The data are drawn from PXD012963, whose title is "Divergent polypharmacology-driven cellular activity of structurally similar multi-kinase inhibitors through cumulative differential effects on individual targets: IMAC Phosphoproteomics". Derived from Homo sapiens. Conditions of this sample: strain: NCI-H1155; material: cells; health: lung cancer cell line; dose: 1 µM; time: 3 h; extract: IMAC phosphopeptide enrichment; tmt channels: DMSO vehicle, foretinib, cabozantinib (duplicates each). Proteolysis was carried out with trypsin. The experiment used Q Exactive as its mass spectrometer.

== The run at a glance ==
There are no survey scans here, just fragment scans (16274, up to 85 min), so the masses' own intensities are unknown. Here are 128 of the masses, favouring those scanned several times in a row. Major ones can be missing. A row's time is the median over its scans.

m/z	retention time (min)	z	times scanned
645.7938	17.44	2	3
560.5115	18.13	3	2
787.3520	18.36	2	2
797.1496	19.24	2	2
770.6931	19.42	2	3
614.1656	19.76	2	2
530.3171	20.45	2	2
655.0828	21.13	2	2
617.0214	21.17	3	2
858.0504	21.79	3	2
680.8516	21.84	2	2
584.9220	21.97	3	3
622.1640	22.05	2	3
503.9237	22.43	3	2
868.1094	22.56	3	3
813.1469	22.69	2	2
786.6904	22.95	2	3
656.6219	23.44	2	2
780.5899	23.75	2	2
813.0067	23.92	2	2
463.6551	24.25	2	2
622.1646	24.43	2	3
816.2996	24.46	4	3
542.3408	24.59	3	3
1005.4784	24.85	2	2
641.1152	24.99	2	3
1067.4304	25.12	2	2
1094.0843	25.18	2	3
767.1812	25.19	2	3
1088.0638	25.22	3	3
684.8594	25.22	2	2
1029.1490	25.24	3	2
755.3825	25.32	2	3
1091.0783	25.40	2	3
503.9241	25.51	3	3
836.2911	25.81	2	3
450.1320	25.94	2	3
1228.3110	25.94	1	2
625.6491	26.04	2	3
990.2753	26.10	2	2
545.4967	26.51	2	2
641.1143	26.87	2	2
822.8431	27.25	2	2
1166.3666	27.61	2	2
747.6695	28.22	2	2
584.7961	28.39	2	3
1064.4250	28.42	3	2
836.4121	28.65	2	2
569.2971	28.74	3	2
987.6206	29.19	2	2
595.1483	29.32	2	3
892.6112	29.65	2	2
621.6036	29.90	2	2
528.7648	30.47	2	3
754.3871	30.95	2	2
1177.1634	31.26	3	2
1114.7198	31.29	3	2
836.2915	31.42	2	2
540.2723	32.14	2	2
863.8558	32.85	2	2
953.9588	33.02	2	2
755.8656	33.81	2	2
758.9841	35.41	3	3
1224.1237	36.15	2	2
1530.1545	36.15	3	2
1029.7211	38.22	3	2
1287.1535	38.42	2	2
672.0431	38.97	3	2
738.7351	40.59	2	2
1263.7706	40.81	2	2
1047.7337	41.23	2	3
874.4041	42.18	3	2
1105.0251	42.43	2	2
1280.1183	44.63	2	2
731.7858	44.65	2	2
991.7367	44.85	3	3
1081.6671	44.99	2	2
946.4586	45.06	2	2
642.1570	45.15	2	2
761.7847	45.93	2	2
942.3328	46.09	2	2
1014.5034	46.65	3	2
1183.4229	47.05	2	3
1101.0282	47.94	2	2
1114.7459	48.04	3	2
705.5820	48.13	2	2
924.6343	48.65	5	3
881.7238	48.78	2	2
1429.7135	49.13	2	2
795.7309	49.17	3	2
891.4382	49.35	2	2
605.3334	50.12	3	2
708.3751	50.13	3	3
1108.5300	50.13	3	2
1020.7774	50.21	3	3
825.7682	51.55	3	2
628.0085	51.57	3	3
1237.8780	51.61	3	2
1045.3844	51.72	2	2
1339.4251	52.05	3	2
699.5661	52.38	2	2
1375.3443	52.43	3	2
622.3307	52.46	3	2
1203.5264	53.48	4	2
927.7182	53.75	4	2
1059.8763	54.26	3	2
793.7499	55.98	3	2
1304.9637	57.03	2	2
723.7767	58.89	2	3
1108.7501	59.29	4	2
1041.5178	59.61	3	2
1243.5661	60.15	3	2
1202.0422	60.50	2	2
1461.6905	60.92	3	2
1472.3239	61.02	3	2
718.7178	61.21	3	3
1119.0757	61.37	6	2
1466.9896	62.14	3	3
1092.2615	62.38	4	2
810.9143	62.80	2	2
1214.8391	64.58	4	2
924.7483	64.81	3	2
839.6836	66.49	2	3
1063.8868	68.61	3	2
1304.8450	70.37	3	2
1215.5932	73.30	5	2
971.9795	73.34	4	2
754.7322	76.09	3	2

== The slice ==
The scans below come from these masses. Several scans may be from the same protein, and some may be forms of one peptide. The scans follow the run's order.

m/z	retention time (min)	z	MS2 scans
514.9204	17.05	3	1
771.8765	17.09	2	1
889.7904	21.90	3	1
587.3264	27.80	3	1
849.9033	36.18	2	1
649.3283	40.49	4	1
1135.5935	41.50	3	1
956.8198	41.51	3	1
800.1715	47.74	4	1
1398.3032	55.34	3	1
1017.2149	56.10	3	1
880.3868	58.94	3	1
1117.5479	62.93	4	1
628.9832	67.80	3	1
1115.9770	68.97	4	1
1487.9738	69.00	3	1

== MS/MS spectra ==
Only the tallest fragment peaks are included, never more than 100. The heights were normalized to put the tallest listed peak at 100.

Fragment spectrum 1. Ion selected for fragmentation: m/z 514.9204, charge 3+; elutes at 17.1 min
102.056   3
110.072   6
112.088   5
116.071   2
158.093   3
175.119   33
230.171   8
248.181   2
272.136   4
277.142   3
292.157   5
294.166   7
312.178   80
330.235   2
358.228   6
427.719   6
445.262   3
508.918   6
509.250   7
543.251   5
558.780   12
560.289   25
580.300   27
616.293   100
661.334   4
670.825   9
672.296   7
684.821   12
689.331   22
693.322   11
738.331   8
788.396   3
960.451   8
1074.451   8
Fragment matches:
616.293: b9++
312.178: y2
175.119: y1
560.289: b3
689.331: b4
558.780: b8++
684.821: b10++
960.451: b7
230.171: tag ion
738.331: y6-NH3
294.166: y2-H2O
509.250: precursor-NH3+++
110.072: immonium H
508.918: precursor-H2O+++
358.228: b1
427.719: y7++
292.157: y4++
112.088: immonium R-NH3
272.136: int DR
661.334: a4
788.396: b5
102.056: immonium E
158.093: y1-NH3
445.262: b2
330.235: a1
Assignment: [+229.1629]-QSDEVGDRDHR (99%)

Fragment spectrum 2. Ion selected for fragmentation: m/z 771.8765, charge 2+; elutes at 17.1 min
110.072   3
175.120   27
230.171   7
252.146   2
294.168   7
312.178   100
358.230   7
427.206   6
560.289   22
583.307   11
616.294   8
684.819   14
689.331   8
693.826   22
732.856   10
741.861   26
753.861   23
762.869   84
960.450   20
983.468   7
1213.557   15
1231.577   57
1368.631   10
Same neutral mass as scan 1, at another charge and at about the same time. The peaks in common include that scan's b1, b3, b4, b7, b9++, b10++, y1 and y2.
Fragment matches:
312.178: y2
762.869: precursor-H2O++
1231.577: b9
175.120: y1
560.289: b3
960.450: b7
1213.557: b9-H2O
684.819: b10++
583.307: y4
1368.631: b10
689.331: b4
616.294: b9++
230.171: tag ion
294.168: y2-H2O
358.230: b1
983.468: y8
427.206: y3
110.072: immonium H
Assignment: [+229.1629]-QSDEVGDRDHR (99%)

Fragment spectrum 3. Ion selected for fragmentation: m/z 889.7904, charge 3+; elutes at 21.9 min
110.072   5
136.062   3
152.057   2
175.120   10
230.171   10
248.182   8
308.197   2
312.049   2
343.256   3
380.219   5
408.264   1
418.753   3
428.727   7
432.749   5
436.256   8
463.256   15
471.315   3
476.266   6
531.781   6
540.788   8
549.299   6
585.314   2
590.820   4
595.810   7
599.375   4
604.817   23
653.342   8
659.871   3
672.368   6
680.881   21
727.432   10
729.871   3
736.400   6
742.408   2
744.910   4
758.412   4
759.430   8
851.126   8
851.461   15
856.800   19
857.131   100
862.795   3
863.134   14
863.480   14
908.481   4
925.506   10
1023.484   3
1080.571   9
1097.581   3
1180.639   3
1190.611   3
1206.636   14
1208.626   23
Fragment matches:
857.131: precursor-H3PO4+++ isotope
1208.626: b8
604.817: b8++
680.881: y12-H3PO4++
856.800: precursor-H3PO4+++
463.256: y8-H3PO4++
175.120: y1
925.506: y8-H3PO4
230.171: tag ion
727.432: b4
1080.571: b7
540.788: b7++
653.342: b9++
436.256: int QPPL
759.430: y6
595.810: b8-H2O++
476.266: b6++
531.781: b7-H2O++
110.072: immonium H
380.219: y6++
432.749: b5++
758.412: b11++
599.375: b3
744.910: y13-H3PO4++
729.871: y12++
1180.639: a8
471.315: b2
1190.611: b8-H2O
343.256: b1
1023.484: y8
742.408: y6-NH3
308.197: int PPL
Assignment: [+229.1629]-LQQQHSEQPPLQPS[+79.9663]PVMTRR picked at isotope +1 (99%)

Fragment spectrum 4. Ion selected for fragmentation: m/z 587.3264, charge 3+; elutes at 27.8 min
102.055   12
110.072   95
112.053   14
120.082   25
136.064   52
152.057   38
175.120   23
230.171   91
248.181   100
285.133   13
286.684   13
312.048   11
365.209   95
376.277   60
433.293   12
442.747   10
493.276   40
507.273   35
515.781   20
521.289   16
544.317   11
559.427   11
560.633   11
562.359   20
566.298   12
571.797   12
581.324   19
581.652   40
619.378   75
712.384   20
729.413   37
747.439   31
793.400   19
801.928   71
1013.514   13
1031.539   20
Fragment matches:
365.209: b4++
110.072: immonium H
230.171: tag ion
619.378: y3
376.277: y1
581.652: precursor-NH3+++
729.413: b4
507.273: b6++
747.439: y4
120.082: immonium F
712.384: b4-NH3
562.359: y2
581.324: precursor-H2O+++
442.747: y5++
Assignment: [+229.1629]-DRLDFHQGWK[+229.1629] (99%)

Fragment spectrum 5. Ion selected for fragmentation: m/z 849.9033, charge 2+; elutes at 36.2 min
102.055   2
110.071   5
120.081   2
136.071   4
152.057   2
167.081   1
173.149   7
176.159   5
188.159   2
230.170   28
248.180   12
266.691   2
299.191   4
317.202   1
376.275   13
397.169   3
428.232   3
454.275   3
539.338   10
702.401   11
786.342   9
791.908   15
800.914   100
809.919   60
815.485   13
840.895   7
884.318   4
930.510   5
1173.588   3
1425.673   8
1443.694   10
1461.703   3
Fragment matches:
800.914: precursor-H3PO4++
230.170: tag ion
815.485: y4
376.275: y1
702.401: y3
539.338: y2
786.342: b5-H3PO4
840.895: precursor-H2O++
930.510: y5
884.318: b5
428.232: b2-H3PO4
1173.588: y7
397.169: b1
102.055: immonium E
Assignment: [+229.1629]-S[+79.9663]ENEDIYYK[+229.1629] (99%)

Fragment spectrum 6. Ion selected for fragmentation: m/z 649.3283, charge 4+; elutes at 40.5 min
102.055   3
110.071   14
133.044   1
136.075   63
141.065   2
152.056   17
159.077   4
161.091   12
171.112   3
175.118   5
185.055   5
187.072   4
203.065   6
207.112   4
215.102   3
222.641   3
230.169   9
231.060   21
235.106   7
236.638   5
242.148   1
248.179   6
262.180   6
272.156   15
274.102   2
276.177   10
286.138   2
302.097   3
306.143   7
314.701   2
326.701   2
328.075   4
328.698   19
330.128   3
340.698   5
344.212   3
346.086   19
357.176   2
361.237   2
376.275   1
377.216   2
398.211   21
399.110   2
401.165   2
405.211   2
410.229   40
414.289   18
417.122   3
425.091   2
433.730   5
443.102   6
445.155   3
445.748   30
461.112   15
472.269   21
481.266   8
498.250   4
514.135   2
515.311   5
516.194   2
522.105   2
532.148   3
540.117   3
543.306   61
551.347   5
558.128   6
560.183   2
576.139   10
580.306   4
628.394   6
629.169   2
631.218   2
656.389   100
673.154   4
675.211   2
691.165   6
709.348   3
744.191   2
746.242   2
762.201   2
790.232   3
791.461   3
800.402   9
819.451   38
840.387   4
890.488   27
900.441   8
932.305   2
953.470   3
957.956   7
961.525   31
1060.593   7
Fragment matches:
136.075: immonium Y
398.211: b5++
414.289: b2
110.071: immonium H
276.177: b3++
230.169: tag ion
800.402: y10++
900.441: y12++
957.956: y13++
175.118: y1
551.347: b3
433.730: b6++
340.698: b4++
580.306: y4
498.250: b7++
840.387: y6
709.348: y5
102.055: immonium E
445.155: int EDAE
953.470: y7
133.044: immonium C(cam)
Assignment: [+229.1629]-LAHEDAEC[+57.0215]EK[+229.1629]LMELYER (99%)

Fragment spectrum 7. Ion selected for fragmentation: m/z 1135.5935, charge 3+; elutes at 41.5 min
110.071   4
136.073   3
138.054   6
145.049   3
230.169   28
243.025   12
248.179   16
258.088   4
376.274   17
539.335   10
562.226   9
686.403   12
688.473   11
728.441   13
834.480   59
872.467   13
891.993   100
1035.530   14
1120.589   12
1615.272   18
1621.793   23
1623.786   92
Fragment matches:
891.993: b11++
834.480: b10++
230.169: tag ion
1621.793: y11
376.274: y1
1035.530: y6
728.441: b8++
872.467: y5
686.403: y3
688.473: b2
539.335: y2
136.073: immonium Y
Assignment: [+229.1629]-TK[+229.1629]PIWTRNPDDITNEEYGEFYK[+229.1629] picked at isotope +1 (80%); else [+229.1629]-TK[+229.1629]PIWTRNPDDITN[+0.9840]EEYGEFYK[+229.1629] (10%)

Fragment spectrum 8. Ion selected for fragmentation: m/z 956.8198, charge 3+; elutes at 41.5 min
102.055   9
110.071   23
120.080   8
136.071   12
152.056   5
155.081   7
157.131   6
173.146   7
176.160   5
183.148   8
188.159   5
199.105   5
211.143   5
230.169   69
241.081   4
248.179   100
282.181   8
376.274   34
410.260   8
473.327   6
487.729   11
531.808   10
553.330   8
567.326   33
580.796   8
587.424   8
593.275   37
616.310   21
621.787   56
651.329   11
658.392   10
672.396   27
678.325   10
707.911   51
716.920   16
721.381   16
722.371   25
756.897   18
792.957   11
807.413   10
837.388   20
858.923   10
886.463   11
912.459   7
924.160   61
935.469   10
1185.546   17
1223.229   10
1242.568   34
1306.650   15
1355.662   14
Fragment matches:
230.169: tag ion
621.787: y10++
707.911: b9-H3PO4++
593.275: y9++
1242.568: y10
376.274: y1
567.326: b6-H3PO4++
672.396: b8-H3PO4++
722.371: y4
110.071: immonium H
616.310: b6++
837.388: y5
756.897: b9++
1185.546: y9
721.381: b8++
1355.662: y11
792.957: b11-H3PO4++
487.729: y6++
651.329: y3
678.325: y11++
531.808: b5-H3PO4++
282.181: int APL
580.796: b5++
587.424: b1
410.260: b3-H3PO4++
183.148: int PL-CO
155.081: int GP
211.143: int PL
Assignment: [+229.1629]-K[+229.1629]YS[+79.9663]WGAPLAIGPGGHDAC[+57.0215]DK[+229.1629] picked at isotope +1 (99%)

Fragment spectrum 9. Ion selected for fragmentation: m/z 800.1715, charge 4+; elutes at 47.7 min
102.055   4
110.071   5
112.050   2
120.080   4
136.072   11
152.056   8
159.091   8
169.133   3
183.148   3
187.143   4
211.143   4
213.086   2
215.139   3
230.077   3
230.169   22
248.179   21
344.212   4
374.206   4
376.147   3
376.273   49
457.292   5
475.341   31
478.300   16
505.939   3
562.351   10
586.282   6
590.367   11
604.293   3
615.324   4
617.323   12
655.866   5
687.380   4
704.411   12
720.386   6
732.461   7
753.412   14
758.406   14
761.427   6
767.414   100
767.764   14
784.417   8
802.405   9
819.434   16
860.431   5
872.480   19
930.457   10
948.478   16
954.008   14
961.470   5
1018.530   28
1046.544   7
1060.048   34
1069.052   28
Fragment matches:
767.414: b9++
376.273: y1
1060.048: b14-H2O++
475.341: y2
1069.052: b14++
1018.530: b13++
230.169: tag ion
872.480: b11++
948.478: y6
819.434: y5
758.406: b9-H2O++
954.008: b12++
617.323: b3
704.411: y4
590.367: y3
930.457: y6-H2O
802.405: y5-NH3
159.091: immonium W
457.292: b2
860.431: b5
961.470: b6
211.143: int PL
344.212: b1
102.055: immonium E
187.143: int TI-CO
687.380: y4-NH3
374.206: int PLY
183.148: int PL-CO
215.139: int TI
604.293: int PLYET
230.077: int DN
Assignment: [+229.1629]-NIC[+57.0215]WGTQSK[+229.1629]PLYETIEDNDVK[+229.1629] (99%)

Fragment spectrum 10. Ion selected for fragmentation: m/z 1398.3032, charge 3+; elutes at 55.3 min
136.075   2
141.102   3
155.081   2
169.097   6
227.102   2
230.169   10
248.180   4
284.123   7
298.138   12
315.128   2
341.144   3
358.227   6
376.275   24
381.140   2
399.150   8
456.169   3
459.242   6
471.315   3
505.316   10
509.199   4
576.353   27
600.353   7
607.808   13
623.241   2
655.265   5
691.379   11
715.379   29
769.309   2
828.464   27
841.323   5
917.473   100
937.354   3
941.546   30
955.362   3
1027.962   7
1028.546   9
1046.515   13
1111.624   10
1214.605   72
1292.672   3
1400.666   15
Fragment matches:
917.473: y6
1214.605: y9
941.546: b6
715.379: b4
576.353: y3
828.464: b5
376.275: y1
1400.666: y11
607.808: y9++
1046.515: y7
298.138: int EPA
691.379: y4
1111.624: b8-H2O
505.316: y2
230.169: tag ion
399.150: int PGED
284.123: int PGE
600.353: b3
1027.962: y18++
169.097: int PA
459.242: y6++
358.227: b1
456.169: int PGEDG
471.315: b2
141.102: int PA-CO
341.144: int GPGE
136.075: immonium Y
315.128: int QGE
155.081: int GP
227.102: int EP
Assignment: [+229.1629]-QLEDILSTYC[+57.0215]VDN[+0.9840]NQGGPGEDGAQGEPAEPEDAEK[+229.1629] picked at isotope +1 (30%); else [+229.1629]-QLEDILSTYC[+57.0215]VDNN[+0.9840]QGGPGEDGAQGEPAEPEDAEK[+229.1629] picked at isotope +1 (25%); else [+229.1629]-QLEDILSTYC[+57.0215]VDNNQGGPGEDGAQGEPAEPEDAEK[+229.1629] picked at isotope +2 (25%); else [+229.1629]-QLEDILSTYC[+57.0215]VDNNQ[+0.9840]GGPGEDGAQGEPAEPEDAEK[+229.1629] picked at isotope +1 (10%)

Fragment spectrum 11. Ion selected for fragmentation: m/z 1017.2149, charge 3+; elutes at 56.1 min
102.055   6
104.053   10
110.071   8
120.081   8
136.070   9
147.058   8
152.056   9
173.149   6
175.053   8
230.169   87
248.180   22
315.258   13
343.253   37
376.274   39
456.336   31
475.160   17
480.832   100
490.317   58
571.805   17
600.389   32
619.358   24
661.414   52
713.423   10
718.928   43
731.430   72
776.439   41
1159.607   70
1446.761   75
Fragment matches:
480.832: y4++
230.169: tag ion
731.430: b5
490.317: y2
661.414: y7++
718.928: y8++
776.439: y9++
376.274: y1
343.253: b1
600.389: b4
456.336: b2
315.258: a1
713.423: b5-H2O
104.053: immonium M
120.081: immonium F
102.055: immonium E
Assignment: [+229.1629]-LLGSMPENAQIDDDVFDK[+229.1629]INK[+229.1629] (99%)

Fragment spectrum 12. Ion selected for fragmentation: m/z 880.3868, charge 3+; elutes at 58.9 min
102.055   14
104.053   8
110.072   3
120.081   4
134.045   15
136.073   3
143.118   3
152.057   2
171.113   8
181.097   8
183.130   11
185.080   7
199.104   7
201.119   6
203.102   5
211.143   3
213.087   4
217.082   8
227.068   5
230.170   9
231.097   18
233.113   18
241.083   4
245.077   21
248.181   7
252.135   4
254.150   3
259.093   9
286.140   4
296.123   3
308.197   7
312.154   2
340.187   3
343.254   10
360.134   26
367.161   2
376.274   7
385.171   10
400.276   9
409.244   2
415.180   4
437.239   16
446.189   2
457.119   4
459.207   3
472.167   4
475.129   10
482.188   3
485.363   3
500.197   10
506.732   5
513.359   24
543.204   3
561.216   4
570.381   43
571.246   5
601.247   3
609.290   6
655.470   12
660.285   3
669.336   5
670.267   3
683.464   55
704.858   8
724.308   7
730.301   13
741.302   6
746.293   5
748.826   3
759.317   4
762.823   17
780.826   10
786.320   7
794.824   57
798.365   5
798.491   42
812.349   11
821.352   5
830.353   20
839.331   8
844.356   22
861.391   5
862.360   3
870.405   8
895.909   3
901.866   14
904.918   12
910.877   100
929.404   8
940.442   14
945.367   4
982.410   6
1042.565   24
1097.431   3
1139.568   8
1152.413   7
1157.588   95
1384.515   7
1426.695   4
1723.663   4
Fragment matches:
910.877: y16++
830.353: y15-CH4SO++
233.113: y2
134.045: y1
901.866: y16-H2O++
102.055: immonium E
230.170: tag ion
104.053: immonium M
1384.515: y12
982.410: y8
1097.431: y9
862.360: y15++
Assignment: [+229.1629]-VTEEMPPLEGDDDTSRM[+15.9949]EEVD (25%)

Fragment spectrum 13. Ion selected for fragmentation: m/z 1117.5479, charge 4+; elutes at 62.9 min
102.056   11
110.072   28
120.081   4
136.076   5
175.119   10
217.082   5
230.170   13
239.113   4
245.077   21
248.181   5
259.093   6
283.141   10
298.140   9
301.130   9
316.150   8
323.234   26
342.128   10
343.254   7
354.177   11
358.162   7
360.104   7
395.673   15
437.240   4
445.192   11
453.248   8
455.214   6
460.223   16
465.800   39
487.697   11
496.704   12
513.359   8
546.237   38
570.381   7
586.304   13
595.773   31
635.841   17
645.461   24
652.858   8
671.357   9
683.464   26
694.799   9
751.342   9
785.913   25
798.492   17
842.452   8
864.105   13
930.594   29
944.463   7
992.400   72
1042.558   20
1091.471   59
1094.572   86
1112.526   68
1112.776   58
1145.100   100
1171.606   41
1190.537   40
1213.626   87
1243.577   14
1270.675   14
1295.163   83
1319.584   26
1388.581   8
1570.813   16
Fragment matches:
1145.100: y18++
1213.626: y19++
1094.572: y17++
1295.163: y20++
992.400: b7
1091.471: b8
1112.776: precursor-NH3++++
1190.537: b9
465.800: y6++
930.594: y6
110.072: immonium H
1319.584: b10
323.234: y3++
785.913: y11++
645.461: y3
245.077: int DE
1570.813: y11
460.223: b2
230.170: tag ion
102.056: immonium E
445.192: int ESLD
175.119: y1
298.140: int VES-H2O
301.130: int YH
842.452: y12++
652.858: y9++
316.150: int VES
358.162: int LDE
136.076: immonium Y
217.082: int ES
239.113: int HT
120.081: immonium F
Assignment: [+229.1629]-DDSNESDVVESLDEIYHTGTFAQIHEMQDLGDK[+229.1629]LR picked at isotope +2 (90%)

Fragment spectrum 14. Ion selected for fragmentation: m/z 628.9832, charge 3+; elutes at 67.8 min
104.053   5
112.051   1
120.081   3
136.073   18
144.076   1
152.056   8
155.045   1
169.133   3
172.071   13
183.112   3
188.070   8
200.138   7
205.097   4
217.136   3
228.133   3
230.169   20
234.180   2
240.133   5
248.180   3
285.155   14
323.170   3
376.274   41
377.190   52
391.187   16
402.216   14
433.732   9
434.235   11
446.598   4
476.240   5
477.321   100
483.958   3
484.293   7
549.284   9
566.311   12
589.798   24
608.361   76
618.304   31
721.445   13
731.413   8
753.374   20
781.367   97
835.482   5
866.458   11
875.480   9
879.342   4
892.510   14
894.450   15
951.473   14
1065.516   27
Fragment matches:
477.321: y2
781.367: b5-H3PO4
608.361: y3
376.274: y1
618.304: b4-H3PO4
1065.516: b8-H3PO4
230.169: tag ion
136.073: immonium Y
894.450: b6-H3PO4
892.510: y6
285.155: int IGN
402.216: b2
951.473: b7-H3PO4
172.071: int GN
721.445: y4
549.284: b3
875.480: y6-NH3
200.138: int NL-CO
835.482: y5
104.053: immonium M
879.342: b5
228.133: int NL
120.081: immonium F
144.076: int GN-CO
Assignment: [+229.1629]-GDFS[+79.9663]YIGNLMTK[+229.1629] picked at isotope +1 (99%)

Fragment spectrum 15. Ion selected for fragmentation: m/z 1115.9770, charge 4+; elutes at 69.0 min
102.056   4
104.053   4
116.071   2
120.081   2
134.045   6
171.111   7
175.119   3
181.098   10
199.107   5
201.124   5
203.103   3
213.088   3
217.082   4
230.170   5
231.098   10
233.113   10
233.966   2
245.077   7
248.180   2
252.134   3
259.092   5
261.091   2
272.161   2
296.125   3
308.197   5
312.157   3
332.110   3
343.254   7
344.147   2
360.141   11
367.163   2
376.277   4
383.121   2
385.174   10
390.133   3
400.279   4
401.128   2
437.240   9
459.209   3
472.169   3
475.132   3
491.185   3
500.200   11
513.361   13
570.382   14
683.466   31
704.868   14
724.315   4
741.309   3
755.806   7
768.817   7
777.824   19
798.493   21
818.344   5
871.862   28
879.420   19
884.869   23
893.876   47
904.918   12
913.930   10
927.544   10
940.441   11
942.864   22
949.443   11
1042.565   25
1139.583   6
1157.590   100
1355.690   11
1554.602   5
Fragment matches:
1157.590: b9
893.876: y16-H3PO4++
683.466: b5
1042.565: b8
942.864: y16++
798.493: b6
570.382: b4
513.361: b3
360.141: int TEE
1355.690: b11
500.200: int PTADD
385.174: int DPTA
181.098: int PT-H2O
231.098: int TE
233.113: y2
927.544: b7
437.240: int PPLE
343.254: b1
171.111: int GL
245.077: int DE
1139.583: b9-H2O
134.045: y1
259.092: int EE
201.124: int VT
230.170: tag ion
199.107: int PT
308.197: int PPL
217.082: int DT
400.279: b2
102.056: immonium E
104.053: immonium M
213.088: int DP
459.209: int VTEE
332.110: int DDT
203.103: int TE-CO
390.133: int EEM
475.132: int DEDD
344.147: y3-H2O
261.091: int EM
272.161: int AVT
Assignment: [+229.1629]-LGLGIDEDDPTADDTSAAVTEEMPPLEGDDDTS[+79.9663]RMEEVD picked at isotope +1 (60%); else [+229.1629]-LGLGIDEDDPTADDTSAAVTEEMPPLEGDDDT[+79.9663]SRMEEVD picked at isotope +1 (30%)

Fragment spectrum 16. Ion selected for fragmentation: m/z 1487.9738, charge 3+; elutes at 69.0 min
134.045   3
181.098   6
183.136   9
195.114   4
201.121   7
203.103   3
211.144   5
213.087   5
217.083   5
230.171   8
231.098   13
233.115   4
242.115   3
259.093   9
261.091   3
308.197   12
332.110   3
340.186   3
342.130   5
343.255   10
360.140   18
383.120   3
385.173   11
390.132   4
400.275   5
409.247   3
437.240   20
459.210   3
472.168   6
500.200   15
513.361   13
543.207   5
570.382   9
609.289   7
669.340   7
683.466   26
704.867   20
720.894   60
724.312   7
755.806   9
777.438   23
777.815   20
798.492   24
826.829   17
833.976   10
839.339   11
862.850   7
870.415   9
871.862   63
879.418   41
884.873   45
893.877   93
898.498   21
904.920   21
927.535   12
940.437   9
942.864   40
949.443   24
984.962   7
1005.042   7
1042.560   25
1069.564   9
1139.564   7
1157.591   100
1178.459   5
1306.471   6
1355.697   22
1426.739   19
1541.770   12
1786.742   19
Fragment matches:
1157.591: b9
893.877: y16-H3PO4++
942.864: y16++
683.466: b5
1042.560: b8
798.492: b6
1355.697: b11
437.240: int PPLE
1426.739: b12
1786.742: y16-H3PO4
360.140: int TEE
500.200: int PTADD
231.098: int TE
513.361: b3
1541.770: b13
927.535: b7
308.197: int PPL
385.173: int DPTA
343.255: b1
570.382: b4
259.093: int EE
230.171: tag ion
609.289: int PPLEGD
201.121: int VT
400.275: b2
1178.459: y10-H3PO4
213.087: int DP
211.144: int PL
217.083: int DT
342.130: int TEE-H2O
233.115: y2
390.132: int EEM
195.114: int PP
134.045: y1
332.110: int DDT
459.210: int VTEE
203.103: int TE-CO
261.091: int EM
340.186: int PLE
Assignment: [+229.1629]-LGLGIDEDDPTADDTSAAVTEEMPPLEGDDDTS[+79.9663]RMEEVD picked at isotope +2 (60%); else [+229.1629]-LGLGIDEDDPTADDTSAAVTEEMPPLEGDDDT[+79.9663]SRMEEVD picked at isotope +2 (30%)

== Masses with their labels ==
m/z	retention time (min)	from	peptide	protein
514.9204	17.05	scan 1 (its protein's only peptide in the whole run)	[+229.1629]-QSDEVGDRDHR	TXLNA (rests on one peptide)
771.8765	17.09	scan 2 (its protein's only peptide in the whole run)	[+229.1629]-QSDEVGDRDHR	TXLNA (rests on one peptide)
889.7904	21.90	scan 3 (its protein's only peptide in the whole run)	[+229.1629]-LQQQHSEQPPLQPS[+79.9663]PVMTRR picked at isotope +1	TOR1AIP1 (rests on one peptide)
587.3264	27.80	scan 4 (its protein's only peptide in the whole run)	[+229.1629]-DRLDFHQGWK[+229.1629]	SENP3 (rests on one peptide)
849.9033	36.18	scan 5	[+229.1629]-S[+79.9663]ENEDIYYK[+229.1629]	ADGRL2
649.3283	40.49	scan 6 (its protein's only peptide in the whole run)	[+229.1629]-LAHEDAEC[+57.0215]EK[+229.1629]LMELYER	ABCF2 (rests on one peptide)
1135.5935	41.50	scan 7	[+229.1629]-TK[+229.1629]PIWTRNPDDITNEEYGEFYK[+229.1629] picked at isotope +1 (uncertain)	HSP90AA1
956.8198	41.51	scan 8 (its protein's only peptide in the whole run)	[+229.1629]-K[+229.1629]YS[+79.9663]WGAPLAIGPGGHDAC[+57.0215]DK[+229.1629] picked at isotope +1	MAP7D2 (rests on one peptide)
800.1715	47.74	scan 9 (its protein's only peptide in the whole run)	[+229.1629]-NIC[+57.0215]WGTQSK[+229.1629]PLYETIEDNDVK[+229.1629]	MRPS30 (rests on one peptide)
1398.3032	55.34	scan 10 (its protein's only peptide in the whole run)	[+229.1629]-QLEDILSTYC[+57.0215]VDN[+0.9840]NQGGPGEDGAQGEPAEPEDAEK[+229.1629] picked at isotope +1 (uncertain)	TXLNA (rests on one peptide)
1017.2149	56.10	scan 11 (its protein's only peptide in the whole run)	[+229.1629]-LLGSMPENAQIDDDVFDK[+229.1629]INK[+229.1629]	NCAPG (rests on one peptide)
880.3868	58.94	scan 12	[+229.1629]-VTEEMPPLEGDDDTSRM[+15.9949]EEVD (only a guess)	HSP90AA1, if the peptide is right
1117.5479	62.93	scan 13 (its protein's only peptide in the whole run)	[+229.1629]-DDSNESDVVESLDEIYHTGTFAQIHEMQDLGDK[+229.1629]LR picked at isotope +2	LONP1 (rests on one peptide)
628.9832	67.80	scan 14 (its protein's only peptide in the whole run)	[+229.1629]-GDFS[+79.9663]YIGNLMTK[+229.1629] picked at isotope +1	NCAPG (rests on one peptide)
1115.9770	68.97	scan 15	[+229.1629]-LGLGIDEDDPTADDTSAAVTEEMPPLEGDDDTS[+79.9663]RMEEVD picked at isotope +1 (site uncertain)	HSP90AA1
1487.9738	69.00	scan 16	[+229.1629]-LGLGIDEDDPTADDTSAAVTEEMPPLEGDDDTS[+79.9663]RMEEVD picked at isotope +2 (site uncertain)	HSP90AA1

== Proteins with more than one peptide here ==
- Scans 1, 2 and 10: 2 peptides of Alpha-taxilin (TXLNA, P40222). These scans cover residues 78-112 and 147-157 of its 546 residues.
- Scans 7, 15 and 16: 2 peptides of Heat shock protein HSP 90-alpha (HSP90AA1, P07900). These scans cover residues 293-314 and 694-732 of its 732 residues. Scan 12 may belong here too.
- Scans 11 and 14: 2 peptides of Condensin complex subunit 3 (NCAPG, Q9BPX3). These scans cover residues 125-145 and 387-398 of its 1015 residues.